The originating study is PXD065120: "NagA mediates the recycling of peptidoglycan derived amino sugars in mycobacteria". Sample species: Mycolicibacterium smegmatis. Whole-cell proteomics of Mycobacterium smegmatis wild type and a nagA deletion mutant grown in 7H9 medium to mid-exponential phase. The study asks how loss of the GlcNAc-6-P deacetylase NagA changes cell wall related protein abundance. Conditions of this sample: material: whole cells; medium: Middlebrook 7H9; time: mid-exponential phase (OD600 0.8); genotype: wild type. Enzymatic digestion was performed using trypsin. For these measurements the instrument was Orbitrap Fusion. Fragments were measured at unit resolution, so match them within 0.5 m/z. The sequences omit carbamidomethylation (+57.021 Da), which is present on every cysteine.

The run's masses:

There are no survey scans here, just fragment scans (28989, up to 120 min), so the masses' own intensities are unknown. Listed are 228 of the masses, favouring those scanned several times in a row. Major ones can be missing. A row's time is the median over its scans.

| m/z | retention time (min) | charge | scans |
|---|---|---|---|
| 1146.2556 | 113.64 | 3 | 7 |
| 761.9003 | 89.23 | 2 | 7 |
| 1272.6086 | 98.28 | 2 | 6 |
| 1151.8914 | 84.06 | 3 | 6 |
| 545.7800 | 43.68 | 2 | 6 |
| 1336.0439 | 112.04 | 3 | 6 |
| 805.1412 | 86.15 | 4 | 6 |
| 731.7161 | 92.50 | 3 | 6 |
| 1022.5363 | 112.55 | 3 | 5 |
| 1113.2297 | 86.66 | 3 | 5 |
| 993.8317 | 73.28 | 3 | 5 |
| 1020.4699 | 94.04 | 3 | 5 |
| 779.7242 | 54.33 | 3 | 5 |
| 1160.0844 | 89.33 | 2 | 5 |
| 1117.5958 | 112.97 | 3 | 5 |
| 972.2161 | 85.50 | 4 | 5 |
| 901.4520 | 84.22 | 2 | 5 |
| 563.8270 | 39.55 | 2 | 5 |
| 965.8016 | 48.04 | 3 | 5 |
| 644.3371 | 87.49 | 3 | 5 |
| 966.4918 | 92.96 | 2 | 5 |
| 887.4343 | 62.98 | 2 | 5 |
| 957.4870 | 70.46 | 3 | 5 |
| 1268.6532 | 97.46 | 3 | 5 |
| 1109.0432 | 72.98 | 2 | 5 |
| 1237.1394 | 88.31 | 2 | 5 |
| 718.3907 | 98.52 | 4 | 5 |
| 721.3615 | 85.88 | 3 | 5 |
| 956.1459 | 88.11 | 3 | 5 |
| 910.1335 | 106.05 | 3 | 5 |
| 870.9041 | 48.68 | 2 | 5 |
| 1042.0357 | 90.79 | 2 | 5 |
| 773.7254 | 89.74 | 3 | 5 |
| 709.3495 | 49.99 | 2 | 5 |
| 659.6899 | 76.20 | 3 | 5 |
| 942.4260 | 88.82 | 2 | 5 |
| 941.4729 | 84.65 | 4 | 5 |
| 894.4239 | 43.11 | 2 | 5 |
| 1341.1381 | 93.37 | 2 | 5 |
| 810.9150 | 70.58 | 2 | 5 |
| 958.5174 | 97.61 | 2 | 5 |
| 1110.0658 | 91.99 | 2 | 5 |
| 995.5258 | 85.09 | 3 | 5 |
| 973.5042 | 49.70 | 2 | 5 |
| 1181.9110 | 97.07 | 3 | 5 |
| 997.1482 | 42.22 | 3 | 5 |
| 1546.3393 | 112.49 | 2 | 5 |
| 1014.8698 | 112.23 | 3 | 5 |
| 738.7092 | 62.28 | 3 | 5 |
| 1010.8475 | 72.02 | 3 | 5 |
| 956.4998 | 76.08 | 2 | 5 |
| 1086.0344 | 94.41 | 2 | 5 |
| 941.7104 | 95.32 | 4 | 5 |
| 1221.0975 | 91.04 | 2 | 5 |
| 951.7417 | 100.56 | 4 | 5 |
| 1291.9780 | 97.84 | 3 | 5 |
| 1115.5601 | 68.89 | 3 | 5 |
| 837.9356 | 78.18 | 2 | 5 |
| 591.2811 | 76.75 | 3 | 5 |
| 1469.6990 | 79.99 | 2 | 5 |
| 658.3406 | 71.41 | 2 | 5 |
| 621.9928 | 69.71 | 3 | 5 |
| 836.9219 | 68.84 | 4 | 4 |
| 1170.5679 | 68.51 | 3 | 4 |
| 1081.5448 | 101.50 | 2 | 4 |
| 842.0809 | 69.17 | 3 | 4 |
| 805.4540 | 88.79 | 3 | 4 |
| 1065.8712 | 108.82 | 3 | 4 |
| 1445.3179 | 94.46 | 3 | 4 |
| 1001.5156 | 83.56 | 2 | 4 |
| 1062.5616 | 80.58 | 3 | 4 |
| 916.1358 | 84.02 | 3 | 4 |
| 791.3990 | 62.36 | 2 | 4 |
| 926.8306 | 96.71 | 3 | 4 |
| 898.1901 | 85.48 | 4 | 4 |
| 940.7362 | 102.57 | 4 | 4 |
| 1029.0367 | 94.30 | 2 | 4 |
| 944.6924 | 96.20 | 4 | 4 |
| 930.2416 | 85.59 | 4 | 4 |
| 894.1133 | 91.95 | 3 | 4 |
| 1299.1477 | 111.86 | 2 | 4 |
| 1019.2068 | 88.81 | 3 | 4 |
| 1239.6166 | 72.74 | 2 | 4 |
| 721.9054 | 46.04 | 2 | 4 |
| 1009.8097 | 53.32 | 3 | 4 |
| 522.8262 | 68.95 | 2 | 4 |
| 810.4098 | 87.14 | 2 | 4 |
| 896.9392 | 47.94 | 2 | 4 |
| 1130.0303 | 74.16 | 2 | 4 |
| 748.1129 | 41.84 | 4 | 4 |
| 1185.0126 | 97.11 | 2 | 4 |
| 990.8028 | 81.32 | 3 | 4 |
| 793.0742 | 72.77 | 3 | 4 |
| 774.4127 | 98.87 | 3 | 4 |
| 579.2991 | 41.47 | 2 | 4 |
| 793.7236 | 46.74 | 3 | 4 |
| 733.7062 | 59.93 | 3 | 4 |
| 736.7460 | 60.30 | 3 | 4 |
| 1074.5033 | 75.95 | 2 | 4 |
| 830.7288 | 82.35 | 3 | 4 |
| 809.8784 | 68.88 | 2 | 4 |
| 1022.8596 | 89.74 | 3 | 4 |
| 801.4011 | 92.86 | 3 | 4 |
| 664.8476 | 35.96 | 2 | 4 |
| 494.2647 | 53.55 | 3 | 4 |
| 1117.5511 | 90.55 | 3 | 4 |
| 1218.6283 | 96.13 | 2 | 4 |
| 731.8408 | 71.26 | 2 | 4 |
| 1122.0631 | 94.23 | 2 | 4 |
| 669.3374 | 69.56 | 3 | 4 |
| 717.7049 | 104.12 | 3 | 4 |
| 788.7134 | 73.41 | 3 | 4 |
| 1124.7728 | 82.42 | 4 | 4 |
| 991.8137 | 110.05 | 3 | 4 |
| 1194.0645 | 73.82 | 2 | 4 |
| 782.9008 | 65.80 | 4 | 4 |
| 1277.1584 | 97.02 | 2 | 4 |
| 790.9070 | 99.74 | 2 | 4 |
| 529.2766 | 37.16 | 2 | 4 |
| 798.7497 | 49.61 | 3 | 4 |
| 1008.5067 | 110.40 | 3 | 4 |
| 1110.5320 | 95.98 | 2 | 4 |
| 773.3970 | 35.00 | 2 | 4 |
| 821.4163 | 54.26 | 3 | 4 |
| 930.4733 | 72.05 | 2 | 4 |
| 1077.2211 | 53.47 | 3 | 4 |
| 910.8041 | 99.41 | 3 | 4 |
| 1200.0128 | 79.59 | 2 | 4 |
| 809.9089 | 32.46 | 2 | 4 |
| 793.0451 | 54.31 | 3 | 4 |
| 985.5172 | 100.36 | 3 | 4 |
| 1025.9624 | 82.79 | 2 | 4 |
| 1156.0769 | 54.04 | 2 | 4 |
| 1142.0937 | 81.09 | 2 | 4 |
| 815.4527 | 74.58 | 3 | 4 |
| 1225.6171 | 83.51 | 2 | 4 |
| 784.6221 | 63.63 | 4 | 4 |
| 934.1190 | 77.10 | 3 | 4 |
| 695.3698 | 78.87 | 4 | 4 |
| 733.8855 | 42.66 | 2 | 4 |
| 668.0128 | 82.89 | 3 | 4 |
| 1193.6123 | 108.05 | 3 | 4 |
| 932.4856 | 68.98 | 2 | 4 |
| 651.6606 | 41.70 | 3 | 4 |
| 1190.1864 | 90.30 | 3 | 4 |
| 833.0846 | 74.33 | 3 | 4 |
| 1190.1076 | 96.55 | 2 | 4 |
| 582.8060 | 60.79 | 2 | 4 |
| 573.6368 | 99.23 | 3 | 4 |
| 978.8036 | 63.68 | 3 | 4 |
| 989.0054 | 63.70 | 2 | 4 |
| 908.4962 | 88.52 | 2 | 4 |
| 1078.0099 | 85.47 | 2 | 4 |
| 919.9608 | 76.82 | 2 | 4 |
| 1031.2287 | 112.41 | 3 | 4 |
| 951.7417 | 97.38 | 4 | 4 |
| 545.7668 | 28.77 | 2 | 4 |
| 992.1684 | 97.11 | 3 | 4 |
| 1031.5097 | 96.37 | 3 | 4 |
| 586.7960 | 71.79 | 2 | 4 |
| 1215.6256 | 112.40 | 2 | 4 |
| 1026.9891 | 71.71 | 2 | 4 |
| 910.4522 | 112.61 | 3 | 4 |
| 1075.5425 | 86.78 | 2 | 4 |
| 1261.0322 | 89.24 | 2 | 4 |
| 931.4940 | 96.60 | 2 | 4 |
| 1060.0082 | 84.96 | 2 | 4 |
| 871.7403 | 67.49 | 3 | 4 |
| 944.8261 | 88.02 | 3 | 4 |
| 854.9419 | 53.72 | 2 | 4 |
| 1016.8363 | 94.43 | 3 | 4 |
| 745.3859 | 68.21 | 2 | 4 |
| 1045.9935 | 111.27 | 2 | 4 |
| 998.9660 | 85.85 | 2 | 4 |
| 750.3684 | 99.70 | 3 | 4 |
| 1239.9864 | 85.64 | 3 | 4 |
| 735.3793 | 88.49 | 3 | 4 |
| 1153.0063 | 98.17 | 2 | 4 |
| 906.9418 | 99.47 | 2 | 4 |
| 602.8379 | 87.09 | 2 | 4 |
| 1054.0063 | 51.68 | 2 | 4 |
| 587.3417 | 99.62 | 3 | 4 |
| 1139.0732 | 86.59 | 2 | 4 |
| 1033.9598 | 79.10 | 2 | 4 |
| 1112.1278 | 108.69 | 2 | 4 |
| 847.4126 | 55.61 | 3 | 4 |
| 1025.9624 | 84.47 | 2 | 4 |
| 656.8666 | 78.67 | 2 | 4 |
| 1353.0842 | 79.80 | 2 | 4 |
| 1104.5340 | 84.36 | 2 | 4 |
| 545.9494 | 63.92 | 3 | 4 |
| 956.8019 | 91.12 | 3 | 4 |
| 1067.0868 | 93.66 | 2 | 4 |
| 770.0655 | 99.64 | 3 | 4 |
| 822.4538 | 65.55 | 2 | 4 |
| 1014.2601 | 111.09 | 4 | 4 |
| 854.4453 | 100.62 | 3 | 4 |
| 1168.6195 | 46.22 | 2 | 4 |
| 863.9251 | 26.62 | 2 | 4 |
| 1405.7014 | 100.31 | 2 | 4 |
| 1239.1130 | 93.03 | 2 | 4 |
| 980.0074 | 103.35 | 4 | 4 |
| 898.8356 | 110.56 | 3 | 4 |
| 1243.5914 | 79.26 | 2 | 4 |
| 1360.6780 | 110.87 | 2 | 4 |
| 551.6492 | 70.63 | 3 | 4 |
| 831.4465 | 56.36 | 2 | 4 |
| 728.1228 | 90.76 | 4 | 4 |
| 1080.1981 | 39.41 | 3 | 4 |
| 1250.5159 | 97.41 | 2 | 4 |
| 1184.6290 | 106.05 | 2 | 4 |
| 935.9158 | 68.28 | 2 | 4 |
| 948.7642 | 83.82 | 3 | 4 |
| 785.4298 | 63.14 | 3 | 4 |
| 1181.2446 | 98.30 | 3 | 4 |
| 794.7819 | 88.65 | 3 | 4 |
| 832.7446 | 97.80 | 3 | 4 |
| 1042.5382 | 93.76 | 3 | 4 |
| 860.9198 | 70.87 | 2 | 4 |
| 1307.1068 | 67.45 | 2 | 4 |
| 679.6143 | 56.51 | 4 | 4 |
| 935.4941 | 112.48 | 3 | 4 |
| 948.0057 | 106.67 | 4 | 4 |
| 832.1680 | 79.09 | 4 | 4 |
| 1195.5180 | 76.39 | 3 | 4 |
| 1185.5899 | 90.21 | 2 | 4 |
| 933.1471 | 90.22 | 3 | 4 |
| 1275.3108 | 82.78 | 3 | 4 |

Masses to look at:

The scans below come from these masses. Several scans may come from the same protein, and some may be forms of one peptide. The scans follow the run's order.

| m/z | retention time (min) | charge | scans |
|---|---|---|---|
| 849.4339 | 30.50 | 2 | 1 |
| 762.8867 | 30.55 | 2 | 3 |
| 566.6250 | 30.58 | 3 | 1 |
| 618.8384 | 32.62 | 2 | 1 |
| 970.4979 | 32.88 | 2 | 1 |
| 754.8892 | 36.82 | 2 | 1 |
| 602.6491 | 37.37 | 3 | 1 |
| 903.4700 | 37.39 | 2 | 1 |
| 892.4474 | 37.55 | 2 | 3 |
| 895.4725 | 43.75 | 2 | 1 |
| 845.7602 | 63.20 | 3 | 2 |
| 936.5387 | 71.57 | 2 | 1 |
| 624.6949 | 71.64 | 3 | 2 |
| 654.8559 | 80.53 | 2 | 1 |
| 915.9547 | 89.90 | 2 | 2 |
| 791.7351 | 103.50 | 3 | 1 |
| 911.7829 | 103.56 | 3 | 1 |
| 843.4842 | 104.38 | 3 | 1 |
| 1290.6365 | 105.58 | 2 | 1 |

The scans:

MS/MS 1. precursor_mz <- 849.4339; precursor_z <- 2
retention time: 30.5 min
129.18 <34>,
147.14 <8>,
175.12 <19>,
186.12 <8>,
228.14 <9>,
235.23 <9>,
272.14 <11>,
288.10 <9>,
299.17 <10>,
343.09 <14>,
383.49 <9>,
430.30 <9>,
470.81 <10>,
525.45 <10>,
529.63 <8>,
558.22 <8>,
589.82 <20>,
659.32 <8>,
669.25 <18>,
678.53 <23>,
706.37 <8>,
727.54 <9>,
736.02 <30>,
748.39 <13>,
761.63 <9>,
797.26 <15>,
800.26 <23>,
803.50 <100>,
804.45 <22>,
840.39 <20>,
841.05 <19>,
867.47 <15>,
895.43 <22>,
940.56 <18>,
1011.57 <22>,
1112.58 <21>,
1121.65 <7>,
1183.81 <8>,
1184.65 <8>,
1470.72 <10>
Match: VKDGDATAHPEFAIAR, probability 0.99
Source protein: CMP/dCMP deaminase, zinc-binding protein (MSMEI_3493, I7G9Z0)
Labelled peaks: {"803.50": "y7", "736.02": "y14^2", "800.26": "y15^2", "678.53": "y13^2", "1011.57": "y9", "804.45": "y7 iso1", "895.43": "b9", "1112.58": "y10", "840.39": "precursor-H2O^2", "175.12": "y1", "669.25": "b7-H2O", "940.56": "y8", "867.47": "a9", "343.09": "b3", "1470.72": "y14", "470.81": "y8^2", "430.30": "y4", "228.14": "b2 or y2-H2O", "706.37": "y6", "1183.81": "y11", "659.32": "a7", "558.22": "a6", "1121.65": "b11"}

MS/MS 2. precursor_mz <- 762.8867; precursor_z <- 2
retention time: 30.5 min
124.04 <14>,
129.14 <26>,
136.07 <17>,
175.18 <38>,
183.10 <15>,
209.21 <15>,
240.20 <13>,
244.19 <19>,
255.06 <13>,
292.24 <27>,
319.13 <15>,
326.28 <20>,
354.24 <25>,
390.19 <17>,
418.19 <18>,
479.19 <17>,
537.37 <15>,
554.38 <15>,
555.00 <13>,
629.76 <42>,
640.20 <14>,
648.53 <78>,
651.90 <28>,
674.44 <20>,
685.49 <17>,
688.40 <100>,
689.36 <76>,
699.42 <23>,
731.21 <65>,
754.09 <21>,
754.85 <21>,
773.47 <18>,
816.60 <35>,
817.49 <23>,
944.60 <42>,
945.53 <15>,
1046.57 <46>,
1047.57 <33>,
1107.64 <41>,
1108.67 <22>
Match: GM(+15.99)GGVYQKPLATMR, probability 0.99
Source protein: Luciferase-like domain-containing protein (MSMEI_0725, I7F6J0)
Labelled peaks: {"688.40": "y6", "944.60": "y8", "1107.64": "y9", "175.18": "y1", "816.60": "y7", "651.90": "y12-H2O^2", "817.49": "y7 iso1", "1108.67": "y9 iso1", "754.09": "precursor-H2O^2", "244.19": "b3-H2O", "418.19": "b5", "390.19": "a5 or y3-NH3", "136.07": "imm Y", "945.53": "y8 iso1", "554.38": "y9^2", "319.13": "b4"}

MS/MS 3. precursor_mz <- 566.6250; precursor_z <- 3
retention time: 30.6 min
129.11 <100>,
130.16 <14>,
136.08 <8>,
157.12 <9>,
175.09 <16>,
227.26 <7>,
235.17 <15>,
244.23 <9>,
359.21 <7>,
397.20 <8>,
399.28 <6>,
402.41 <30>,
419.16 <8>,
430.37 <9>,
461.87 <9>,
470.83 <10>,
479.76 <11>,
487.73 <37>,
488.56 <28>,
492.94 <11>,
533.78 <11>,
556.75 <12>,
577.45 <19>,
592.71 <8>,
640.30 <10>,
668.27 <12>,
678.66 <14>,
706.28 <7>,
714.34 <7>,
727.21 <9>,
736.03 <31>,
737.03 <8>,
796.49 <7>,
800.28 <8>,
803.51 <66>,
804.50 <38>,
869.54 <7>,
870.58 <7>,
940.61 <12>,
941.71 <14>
Same neutral mass as scan 1, in a different charge state and at about the same time. The peaks in common include that scan's y1, y4, y7, y8, y8^2, y13^2, y14^2 and y15^2.
Match: VKDGDATAHPEFAIAR, probability 0.99
Source protein: CMP/dCMP deaminase, zinc-binding protein (MSMEI_3493, I7G9Z0)
Labelled peaks: {"803.51": "y7", "804.50": "y7 iso1", "487.73": "b10-H2O^2", "736.03": "y14^2", "402.41": "y7^2", "577.45": "y5", "175.09": "y1", "678.66": "y13^2", "940.61": "y8", "556.75": "y10^2", "533.78": "y15^3", "470.83": "y8^2", "461.87": "y8-H2O^2", "157.12": "y1-H2O", "430.37": "y4", "727.21": "b14^2 or y14-H2O^2", "592.71": "y11^2", "800.28": "y15^2", "359.21": "y3"}

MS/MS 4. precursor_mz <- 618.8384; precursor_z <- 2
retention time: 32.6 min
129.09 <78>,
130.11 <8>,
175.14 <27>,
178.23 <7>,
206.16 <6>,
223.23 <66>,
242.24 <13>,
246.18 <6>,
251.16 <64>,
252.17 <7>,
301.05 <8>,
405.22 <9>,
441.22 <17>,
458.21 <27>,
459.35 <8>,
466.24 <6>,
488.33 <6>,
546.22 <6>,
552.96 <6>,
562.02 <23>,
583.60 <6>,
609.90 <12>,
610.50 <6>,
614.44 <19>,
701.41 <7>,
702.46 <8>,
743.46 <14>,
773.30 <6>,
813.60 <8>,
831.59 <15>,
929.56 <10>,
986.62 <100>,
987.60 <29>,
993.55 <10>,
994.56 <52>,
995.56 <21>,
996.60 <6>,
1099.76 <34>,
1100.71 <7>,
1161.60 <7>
Match: HLGSVEGVPSVR, probability 0.99
Source protein: Nonspecific lipid-transfer protein (MSMEI_3754, I7G3Q3)
Labelled peaks: {"986.62": "y10", "223.23": "a2", "251.16": "b2", "1099.76": "y11", "987.60": "y10 iso1", "458.21": "y4", "175.14": "y1", "614.44": "y6", "441.22": "y4-NH3", "743.46": "y7", "609.90": "precursor-H2O^2", "929.56": "y9", "459.35": "y4 iso1", "1100.71": "y11 iso1", "466.24": "a5"}

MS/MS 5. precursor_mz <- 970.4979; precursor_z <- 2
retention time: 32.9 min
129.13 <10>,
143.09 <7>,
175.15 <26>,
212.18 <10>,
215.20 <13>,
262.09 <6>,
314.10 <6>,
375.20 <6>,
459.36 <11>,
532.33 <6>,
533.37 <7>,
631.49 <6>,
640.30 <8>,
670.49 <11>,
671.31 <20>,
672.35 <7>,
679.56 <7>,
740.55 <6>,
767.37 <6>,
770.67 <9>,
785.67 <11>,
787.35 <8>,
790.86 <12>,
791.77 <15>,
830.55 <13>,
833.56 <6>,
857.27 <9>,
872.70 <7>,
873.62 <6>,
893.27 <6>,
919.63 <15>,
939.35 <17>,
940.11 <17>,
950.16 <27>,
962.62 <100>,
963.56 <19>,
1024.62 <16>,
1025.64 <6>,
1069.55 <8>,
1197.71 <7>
Match: none found

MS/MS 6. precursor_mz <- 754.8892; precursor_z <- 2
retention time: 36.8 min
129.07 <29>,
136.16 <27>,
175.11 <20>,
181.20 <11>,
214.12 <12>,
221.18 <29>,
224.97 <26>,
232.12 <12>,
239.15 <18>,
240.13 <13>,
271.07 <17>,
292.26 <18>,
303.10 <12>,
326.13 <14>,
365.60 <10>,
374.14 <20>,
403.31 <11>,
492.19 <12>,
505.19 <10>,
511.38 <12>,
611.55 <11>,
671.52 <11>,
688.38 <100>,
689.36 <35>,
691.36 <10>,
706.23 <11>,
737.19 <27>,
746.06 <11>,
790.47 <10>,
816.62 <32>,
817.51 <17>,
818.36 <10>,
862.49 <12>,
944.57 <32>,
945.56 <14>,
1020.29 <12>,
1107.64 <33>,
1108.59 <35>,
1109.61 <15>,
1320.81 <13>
Against scan 2, this peptide measures about 16.00 Da lighter. Shared peaks include scan 2's y1, y6, y7, y8 and y9. Moved by the same mass: scan 2's b4 to 303.10.
Match: GMGGVYQKPLATMR, probability 0.98
Source protein: Luciferase-like domain-containing protein (MSMEI_0725, I7F6J0)
Labelled peaks: {"688.38": "y6", "689.36": "y6 iso1", "1107.64": "y9", "816.62": "y7", "944.57": "y8", "136.16": "imm Y", "374.14": "a5", "175.11": "y1", "817.51": "y7 iso1", "945.56": "y8 iso1", "1320.81": "y12", "303.10": "b4", "746.06": "precursor-H2O^2"}

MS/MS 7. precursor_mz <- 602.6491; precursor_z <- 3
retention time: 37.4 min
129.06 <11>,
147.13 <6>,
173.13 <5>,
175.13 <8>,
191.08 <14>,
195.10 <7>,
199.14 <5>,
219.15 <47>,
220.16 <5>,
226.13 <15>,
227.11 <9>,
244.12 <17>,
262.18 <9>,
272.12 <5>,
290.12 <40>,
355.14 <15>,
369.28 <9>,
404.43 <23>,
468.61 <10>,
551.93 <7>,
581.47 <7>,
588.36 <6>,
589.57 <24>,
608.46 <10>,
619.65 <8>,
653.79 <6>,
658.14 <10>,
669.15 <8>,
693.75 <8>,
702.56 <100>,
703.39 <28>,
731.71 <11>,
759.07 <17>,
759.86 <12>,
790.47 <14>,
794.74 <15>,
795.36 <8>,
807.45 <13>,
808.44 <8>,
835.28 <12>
Match: M(+15.99)AALPEQIEPGAGRPPR, probability 0.99
Source protein: Luciferase-like domain-containing protein (MSMEI_0725, I7F6J0)
Labelled peaks: {"702.56": "y13^2", "219.15": "b2", "290.12": "b3", "589.57": "y11^2", "404.43": "y8^2", "759.07": "y14^2 or b15-H2O^2", "794.74": "y15^2", "790.47": "y8-NH3", "191.08": "a2", "807.45": "y8", "468.61": "y9^2 or y13^3", "369.28": "y3", "262.18": "a3", "175.13": "y1", "808.44": "y8 iso1", "653.79": "y12^2"}

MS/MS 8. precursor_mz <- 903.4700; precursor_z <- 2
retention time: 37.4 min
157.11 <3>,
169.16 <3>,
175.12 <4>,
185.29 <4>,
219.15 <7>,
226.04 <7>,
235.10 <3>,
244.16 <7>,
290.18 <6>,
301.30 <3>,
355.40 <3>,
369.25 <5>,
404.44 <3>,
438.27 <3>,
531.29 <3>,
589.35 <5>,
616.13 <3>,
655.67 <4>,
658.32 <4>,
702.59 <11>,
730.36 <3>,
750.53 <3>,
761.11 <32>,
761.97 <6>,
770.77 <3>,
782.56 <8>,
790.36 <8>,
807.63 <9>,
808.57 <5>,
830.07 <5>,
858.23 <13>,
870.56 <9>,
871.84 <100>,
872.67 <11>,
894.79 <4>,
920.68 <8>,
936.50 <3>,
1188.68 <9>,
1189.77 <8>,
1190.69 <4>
The same neutral mass as scan 7, at another charge and at about the same time. Recurring here: that scan's b2, b3, y1, y3, y8, y8^2, y11^2 and y13^2.
Match: M(+15.99)AALPEQIEPGAGRPPR, probability 0.99
Source protein: Luciferase-like domain-containing protein (MSMEI_0725, I7F6J0)
Labelled peaks: {"702.59": "y13^2", "870.56": "b8", "807.63": "y8", "790.36": "y8-NH3", "219.15": "b2", "290.18": "b3", "589.35": "y11^2", "369.25": "y3", "830.07": "y16^2", "808.57": "y8 iso1", "175.12": "y1", "157.11": "y1-H2O", "936.50": "y9", "404.44": "y8^2"}

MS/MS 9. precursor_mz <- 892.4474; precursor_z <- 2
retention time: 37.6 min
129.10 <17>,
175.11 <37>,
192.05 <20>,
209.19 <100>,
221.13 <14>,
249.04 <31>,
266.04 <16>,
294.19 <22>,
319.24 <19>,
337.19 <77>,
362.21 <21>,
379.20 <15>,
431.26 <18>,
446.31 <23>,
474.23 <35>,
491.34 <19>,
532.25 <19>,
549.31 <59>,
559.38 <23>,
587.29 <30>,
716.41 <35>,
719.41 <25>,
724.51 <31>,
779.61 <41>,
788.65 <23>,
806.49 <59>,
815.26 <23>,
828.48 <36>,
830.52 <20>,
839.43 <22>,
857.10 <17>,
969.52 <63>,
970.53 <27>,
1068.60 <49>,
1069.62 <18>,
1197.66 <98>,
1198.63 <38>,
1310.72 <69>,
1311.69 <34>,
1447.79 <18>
Match: AHQHLEVYSGLPNYR, probability 0.99
Source protein: Luciferase-like domain-containing protein (MSMEI_0725, I7F6J0)
Labelled peaks: {"209.19": "b2", "1197.66": "y10", "337.19": "b3", "1310.72": "y11", "969.52": "y8", "549.31": "y4", "806.49": "y7", "1068.60": "y9", "779.61": "y13-H2O^2", "1198.63": "y10 iso1", "175.11": "y1", "716.41": "b6", "474.23": "b4", "1311.69": "y11 iso1", "724.51": "y12^2", "587.29": "b5", "970.53": "y8 iso1", "719.41": "y6", "559.38": "a5", "788.65": "y13^2", "446.31": "a4", "532.25": "y4-NH3", "319.24": "b3-H2O", "1069.62": "y9 iso1", "1447.79": "y12", "857.10": "y14^2"}

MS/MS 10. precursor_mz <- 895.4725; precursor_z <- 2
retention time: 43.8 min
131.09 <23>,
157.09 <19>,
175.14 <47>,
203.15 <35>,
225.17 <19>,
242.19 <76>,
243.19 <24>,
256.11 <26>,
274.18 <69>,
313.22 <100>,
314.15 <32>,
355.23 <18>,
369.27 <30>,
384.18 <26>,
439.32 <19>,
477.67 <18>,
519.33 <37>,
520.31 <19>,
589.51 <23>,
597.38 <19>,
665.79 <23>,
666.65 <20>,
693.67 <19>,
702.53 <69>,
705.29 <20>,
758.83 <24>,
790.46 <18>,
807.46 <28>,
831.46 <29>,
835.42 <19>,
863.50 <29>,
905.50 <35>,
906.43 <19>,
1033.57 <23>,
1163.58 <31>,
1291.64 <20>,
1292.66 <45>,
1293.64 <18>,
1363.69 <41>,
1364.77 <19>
Against scan 8, the neutral mass is about 16.00 Da lighter. The peaks in common include that scan's y8, y11^2 and y13^2. Shifted by that mass: that scan's b2 to 203.15, b3 to 274.18.
Match: MAALPEQIEPGAGRPPR, probability 0.90
Source protein: Luciferase-like domain-containing protein (MSMEI_0725, I7F6J0)
Labelled peaks: {"274.18": "b3", "702.53": "y13^2", "175.14": "y1 or a2", "203.15": "b2", "369.27": "y3 or b4-H2O", "807.46": "y8", "256.11": "b3-H2O", "758.83": "y14^2", "589.51": "y11^2", "157.09": "y1-H2O", "790.46": "y8-NH3"}

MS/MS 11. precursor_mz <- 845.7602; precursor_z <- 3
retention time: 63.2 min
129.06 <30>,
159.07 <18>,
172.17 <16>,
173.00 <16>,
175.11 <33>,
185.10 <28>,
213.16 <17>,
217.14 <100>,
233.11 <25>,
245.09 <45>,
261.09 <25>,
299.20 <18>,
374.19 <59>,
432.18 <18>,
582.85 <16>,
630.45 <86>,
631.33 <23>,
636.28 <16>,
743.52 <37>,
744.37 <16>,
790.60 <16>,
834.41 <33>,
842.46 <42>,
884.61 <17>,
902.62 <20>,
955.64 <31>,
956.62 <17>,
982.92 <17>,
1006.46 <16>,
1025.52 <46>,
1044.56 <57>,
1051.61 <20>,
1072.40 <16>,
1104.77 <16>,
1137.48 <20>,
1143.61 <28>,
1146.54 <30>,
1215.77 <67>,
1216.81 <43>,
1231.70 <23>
Match: MIELSGTHADGAHPYLVLPEQTR, probability 0.99
Source protein: Luciferase-like domain-containing protein (MSMEI_0725, I7F6J0)
Labelled peaks: {"217.14": "a2", "630.45": "y5", "1215.77": "y10", "374.19": "b3", "245.09": "b2", "1216.81": "y10 iso1", "842.46": "y7", "743.52": "y6", "834.41": "y15^2", "175.11": "y1", "955.64": "y8", "1146.54": "y21^2", "902.62": "y16^2", "956.62": "y8 iso1", "636.28": "b18^3", "744.37": "y6 iso1"}

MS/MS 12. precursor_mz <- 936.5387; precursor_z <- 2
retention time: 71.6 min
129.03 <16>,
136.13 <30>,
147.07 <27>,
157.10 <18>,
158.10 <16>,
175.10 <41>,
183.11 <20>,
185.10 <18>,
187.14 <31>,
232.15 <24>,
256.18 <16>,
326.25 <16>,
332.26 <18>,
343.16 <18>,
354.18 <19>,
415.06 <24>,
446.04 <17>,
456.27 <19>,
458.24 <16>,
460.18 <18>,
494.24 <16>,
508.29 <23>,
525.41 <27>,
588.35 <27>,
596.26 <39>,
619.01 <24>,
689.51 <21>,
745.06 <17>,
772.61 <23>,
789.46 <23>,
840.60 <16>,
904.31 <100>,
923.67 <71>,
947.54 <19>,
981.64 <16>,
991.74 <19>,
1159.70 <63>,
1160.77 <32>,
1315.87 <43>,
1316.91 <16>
Match: GELTGVGVHVTLLAPGPVR, probability 0.90
Source protein: NADP-dependent 3-hydroxy acid dehydrogenase YdfG (MSMEI_4605, I7GCS8)
Labelled peaks: {"923.67": "y9", "1159.70": "y11", "1315.87": "y13", "175.10": "y1", "596.26": "y6 or b7-H2O", "1160.77": "y11 iso1", "187.14": "b2", "525.41": "y5", "508.29": "y5-NH3", "354.18": "y3-NH3", "157.10": "y1-H2O", "1316.91": "y13 iso1", "458.24": "b5", "256.18": "y2-H2O"}

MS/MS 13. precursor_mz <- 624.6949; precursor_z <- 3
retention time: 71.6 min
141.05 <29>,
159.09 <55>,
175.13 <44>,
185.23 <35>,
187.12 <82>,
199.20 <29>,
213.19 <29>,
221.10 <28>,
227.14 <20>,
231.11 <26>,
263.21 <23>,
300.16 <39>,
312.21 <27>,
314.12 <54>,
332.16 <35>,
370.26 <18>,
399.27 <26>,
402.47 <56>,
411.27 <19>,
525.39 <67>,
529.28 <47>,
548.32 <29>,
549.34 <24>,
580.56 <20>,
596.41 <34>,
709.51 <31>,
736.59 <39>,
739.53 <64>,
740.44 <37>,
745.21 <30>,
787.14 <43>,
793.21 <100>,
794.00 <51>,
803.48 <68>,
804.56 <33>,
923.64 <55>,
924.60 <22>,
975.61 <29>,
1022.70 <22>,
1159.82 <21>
Same neutral mass as scan 12, in a different charge state and at about the same time. Shared peaks include scan 12's b2, y1, y5, y9 and y11.
Match: GELTGVGVHVTLLAPGPVR, probability 0.99
Source protein: NADP-dependent 3-hydroxy acid dehydrogenase YdfG (MSMEI_4605, I7GCS8)
Labelled peaks: {"187.12": "b2", "525.39": "y5", "159.09": "a2", "923.64": "y9", "175.13": "y1", "787.14": "y16^2", "736.59": "y15^2", "300.16": "b3", "596.41": "y6", "709.51": "y7", "263.21": "y5^2", "1022.70": "y10", "924.60": "y9 iso1", "1159.82": "y11", "580.56": "y11^2", "411.27": "y4-NH3"}

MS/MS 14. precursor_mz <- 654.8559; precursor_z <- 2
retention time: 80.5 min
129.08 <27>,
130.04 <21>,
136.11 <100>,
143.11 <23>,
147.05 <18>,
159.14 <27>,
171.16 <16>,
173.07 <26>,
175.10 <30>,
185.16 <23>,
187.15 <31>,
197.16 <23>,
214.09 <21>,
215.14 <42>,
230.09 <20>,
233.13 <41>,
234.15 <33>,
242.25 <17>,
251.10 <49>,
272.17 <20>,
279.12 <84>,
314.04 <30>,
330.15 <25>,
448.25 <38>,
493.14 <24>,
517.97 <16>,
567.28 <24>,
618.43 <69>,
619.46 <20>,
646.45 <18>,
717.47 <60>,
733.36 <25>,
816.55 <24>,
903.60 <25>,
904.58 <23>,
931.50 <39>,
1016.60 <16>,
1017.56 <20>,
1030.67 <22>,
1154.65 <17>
Match: YDVDVVGLTLSK, probability 0.99
Source protein: Mycolic acid synthase (mmaA2, I7G9W3)
Labelled peaks: {"279.12": "b2", "618.43": "y6", "717.47": "y7", "251.10": "a2", "931.50": "y9", "448.25": "y4", "129.08": "y1-H2O", "330.15": "y3-NH3", "493.14": "b4", "816.55": "y8", "1030.67": "y10", "619.46": "y6 iso1", "147.05": "y1"}

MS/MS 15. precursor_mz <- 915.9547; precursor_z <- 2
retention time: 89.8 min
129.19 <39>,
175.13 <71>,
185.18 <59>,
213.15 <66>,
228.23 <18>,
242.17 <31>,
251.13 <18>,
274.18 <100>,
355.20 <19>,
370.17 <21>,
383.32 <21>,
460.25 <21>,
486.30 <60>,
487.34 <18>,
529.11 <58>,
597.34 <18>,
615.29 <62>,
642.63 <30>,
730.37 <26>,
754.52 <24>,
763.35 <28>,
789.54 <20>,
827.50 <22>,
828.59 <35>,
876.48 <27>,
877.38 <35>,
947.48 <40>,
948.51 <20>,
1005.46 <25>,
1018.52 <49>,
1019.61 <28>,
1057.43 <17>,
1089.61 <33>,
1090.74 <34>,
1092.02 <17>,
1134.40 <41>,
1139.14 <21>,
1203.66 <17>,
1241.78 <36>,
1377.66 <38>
Match: VLLQGWEQFDEPVDR, probability 0.99
Source protein: Mycolic acid synthase (mmaA2, I7G9W3)
Labelled peaks: {"175.13": "y1", "213.15": "b2", "615.29": "y5", "486.30": "y4", "185.18": "a2", "1134.40": "y9", "1377.66": "y11", "877.38": "y7", "730.37": "y6", "1005.46": "y8", "597.34": "y5-H2O", "487.34": "y4 iso1"}

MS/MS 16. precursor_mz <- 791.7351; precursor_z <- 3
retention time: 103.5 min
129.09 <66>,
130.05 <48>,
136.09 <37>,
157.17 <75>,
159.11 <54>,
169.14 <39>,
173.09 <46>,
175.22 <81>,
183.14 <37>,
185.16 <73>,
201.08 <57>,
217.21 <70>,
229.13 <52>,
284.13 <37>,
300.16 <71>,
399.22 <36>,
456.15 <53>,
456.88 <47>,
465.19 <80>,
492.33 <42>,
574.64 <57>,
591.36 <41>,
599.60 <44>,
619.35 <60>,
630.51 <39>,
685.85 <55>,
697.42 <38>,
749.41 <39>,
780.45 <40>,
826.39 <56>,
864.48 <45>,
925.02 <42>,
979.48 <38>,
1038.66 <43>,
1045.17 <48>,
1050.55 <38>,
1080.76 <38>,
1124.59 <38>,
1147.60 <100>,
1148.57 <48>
Match: ALPFAEIFHSLPADDSAVSVMR, probability 0.90
Source protein: PAS/PAC sensor protein (MSMEI_2139, I7G7G9)
Labelled peaks: {"1147.60": "y11", "175.22": "y1", "157.17": "a2 or y1-H2O", "185.16": "b2", "574.64": "y11^2", "1148.57": "y11 iso1", "864.48": "y8", "492.33": "y4", "591.36": "y5", "749.41": "y7", "979.48": "y9", "1050.55": "y10"}

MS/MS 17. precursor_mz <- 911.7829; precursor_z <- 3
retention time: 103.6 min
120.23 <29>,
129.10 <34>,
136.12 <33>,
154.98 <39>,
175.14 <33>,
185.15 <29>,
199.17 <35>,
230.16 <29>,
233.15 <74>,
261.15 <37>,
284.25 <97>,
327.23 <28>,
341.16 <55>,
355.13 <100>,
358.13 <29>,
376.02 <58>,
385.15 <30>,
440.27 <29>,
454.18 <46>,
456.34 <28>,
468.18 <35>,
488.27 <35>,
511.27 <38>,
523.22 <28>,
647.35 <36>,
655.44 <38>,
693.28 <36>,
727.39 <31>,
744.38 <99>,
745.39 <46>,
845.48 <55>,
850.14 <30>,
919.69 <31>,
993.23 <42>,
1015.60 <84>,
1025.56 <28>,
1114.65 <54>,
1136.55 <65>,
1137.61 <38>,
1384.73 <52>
Match: FIMDEIFPGGELPYVAQVSEHAQR, probability 0.90
Source protein: Mycolic acid synthase (mmaA2, I7G9W3)
Labelled peaks: {"233.15": "a2", "1384.73": "y12", "993.23": "y18^2", "511.27": "y4", "261.15": "b2", "693.28": "y12^2", "136.12": "imm Y", "175.14": "y1", "919.69": "y17^2", "727.39": "y6", "120.23": "imm F", "456.34": "y12-H2O^3", "1025.56": "y9"}

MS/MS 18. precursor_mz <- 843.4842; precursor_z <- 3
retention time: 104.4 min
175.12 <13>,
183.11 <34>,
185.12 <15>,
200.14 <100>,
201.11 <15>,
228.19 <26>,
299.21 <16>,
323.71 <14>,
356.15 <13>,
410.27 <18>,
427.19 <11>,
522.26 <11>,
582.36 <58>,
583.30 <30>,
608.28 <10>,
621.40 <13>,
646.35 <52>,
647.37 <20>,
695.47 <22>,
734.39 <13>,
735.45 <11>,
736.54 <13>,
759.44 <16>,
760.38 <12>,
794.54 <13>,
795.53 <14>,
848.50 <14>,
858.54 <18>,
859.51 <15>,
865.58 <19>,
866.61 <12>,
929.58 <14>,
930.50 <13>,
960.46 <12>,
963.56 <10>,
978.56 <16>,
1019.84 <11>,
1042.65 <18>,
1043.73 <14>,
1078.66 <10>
Match: AQVQLNVLGVHDLVLAVLPGM(+15.99)VAR, probability 0.90
Source protein: NADP-dependent 3-hydroxy acid dehydrogenase YdfG (MSMEI_4605, I7GCS8)
Labelled peaks: {"200.14": "b2", "646.35": "y6", "183.11": "b2-NH3", "228.19": "y2-H2O", "647.37": "y6 iso1", "410.27": "b4-NH3", "1042.65": "y10", "858.54": "y8", "759.44": "y7", "299.21": "b3", "323.71": "y6^2", "929.58": "y9", "848.50": "b8-H2O", "1043.73": "y10 iso1", "794.54": "y15-H2O^2", "175.12": "y1", "522.26": "b5-H2O or y10^2", "427.19": "b4"}

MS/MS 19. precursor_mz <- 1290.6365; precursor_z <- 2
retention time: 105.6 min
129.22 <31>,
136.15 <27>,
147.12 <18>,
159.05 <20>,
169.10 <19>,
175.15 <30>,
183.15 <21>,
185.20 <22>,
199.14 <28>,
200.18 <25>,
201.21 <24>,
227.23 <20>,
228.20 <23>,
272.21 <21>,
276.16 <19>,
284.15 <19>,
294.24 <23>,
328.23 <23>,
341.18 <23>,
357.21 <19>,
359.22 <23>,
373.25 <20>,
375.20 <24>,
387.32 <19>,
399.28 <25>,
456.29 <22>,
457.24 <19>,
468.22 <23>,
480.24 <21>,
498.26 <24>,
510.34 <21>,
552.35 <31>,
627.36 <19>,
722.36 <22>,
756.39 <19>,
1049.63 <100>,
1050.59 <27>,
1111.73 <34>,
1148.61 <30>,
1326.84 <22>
Match: AYGSAGFLQYQFVVPTEAVEEFK, probability 0.90
Source protein: Decaprenylphosphoryl-beta-D-ribose oxidase (dprE1, A0R607)
Labelled peaks: {"1049.63": "y9", "552.35": "y4", "129.22": "y1-H2O", "1148.61": "y10", "1050.59": "y9 iso1", "136.15": "imm Y", "294.24": "y2", "722.36": "y6", "276.16": "y2-H2O", "147.12": "y1"}

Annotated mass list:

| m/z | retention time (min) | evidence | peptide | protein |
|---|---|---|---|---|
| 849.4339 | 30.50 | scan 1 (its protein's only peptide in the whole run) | VKDGDATAHPEFAIAR | CMP/dCMP deaminase, zinc-binding protein (I7G9Z0) (rests on one peptide) |
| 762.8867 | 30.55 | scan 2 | GM(+15.99)GGVYQKPLATMR | Luciferase-like domain-containing protein (I7F6J0) |
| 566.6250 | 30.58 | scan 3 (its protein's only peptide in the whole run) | VKDGDATAHPEFAIAR | CMP/dCMP deaminase, zinc-binding protein (I7G9Z0) (rests on one peptide) |
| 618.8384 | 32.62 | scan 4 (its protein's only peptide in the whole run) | HLGSVEGVPSVR | Nonspecific lipid-transfer protein (I7G3Q3) (rests on one peptide) |
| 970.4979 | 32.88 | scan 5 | unknown | - |
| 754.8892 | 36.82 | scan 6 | GMGGVYQKPLATMR | Luciferase-like domain-containing protein (I7F6J0) |
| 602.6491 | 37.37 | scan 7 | M(+15.99)AALPEQIEPGAGRPPR | Luciferase-like domain-containing protein (I7F6J0) |
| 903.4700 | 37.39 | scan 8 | M(+15.99)AALPEQIEPGAGRPPR | Luciferase-like domain-containing protein (I7F6J0) |
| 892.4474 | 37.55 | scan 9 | AHQHLEVYSGLPNYR | Luciferase-like domain-containing protein (I7F6J0) |
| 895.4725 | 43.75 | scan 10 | MAALPEQIEPGAGRPPR | Luciferase-like domain-containing protein (I7F6J0) |
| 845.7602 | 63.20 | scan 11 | MIELSGTHADGAHPYLVLPEQTR | Luciferase-like domain-containing protein (I7F6J0) |
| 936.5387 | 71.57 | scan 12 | GELTGVGVHVTLLAPGPVR | NADP-dependent 3-hydroxy acid dehydrogenase YdfG (I7GCS8) |
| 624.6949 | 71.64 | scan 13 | GELTGVGVHVTLLAPGPVR | NADP-dependent 3-hydroxy acid dehydrogenase YdfG (I7GCS8) |
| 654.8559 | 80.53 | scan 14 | YDVDVVGLTLSK | mmaA2 |
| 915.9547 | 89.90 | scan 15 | VLLQGWEQFDEPVDR | mmaA2 |
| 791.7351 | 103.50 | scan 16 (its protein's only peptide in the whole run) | ALPFAEIFHSLPADDSAVSVMR | PAS/PAC sensor protein (I7G7G9) (rests on one peptide) |
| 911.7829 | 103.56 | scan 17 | FIMDEIFPGGELPYVAQVSEHAQR | mmaA2 |
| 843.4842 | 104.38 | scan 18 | AQVQLNVLGVHDLVLAVLPGM(+15.99)VAR | NADP-dependent 3-hydroxy acid dehydrogenase YdfG (I7GCS8) |
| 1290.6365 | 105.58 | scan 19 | AYGSAGFLQYQFVVPTEAVEEFK | dprE1 |

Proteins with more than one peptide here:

- Scans 2, 6, 7, 8, 9, 10 and 11: 4 peptides of Luciferase-like domain-containing protein (MSMEI_0725, I7F6J0). These scans cover residues 115-128, 134-150, 159-181 and 212-226 of its 302 residues.
- Scans 12, 13 and 18: 2 peptides of NADP-dependent 3-hydroxy acid dehydrogenase YdfG (MSMEI_4605, I7GCS8). These scans cover residues 111-134 and 173-191 of its 268 residues.
- Scans 14, 15 and 17: 3 peptides of Mycolic acid synthase (mmaA2, I7G9W3). These scans cover residues 92-103, 124-138 and 200-223 of its 294 residues.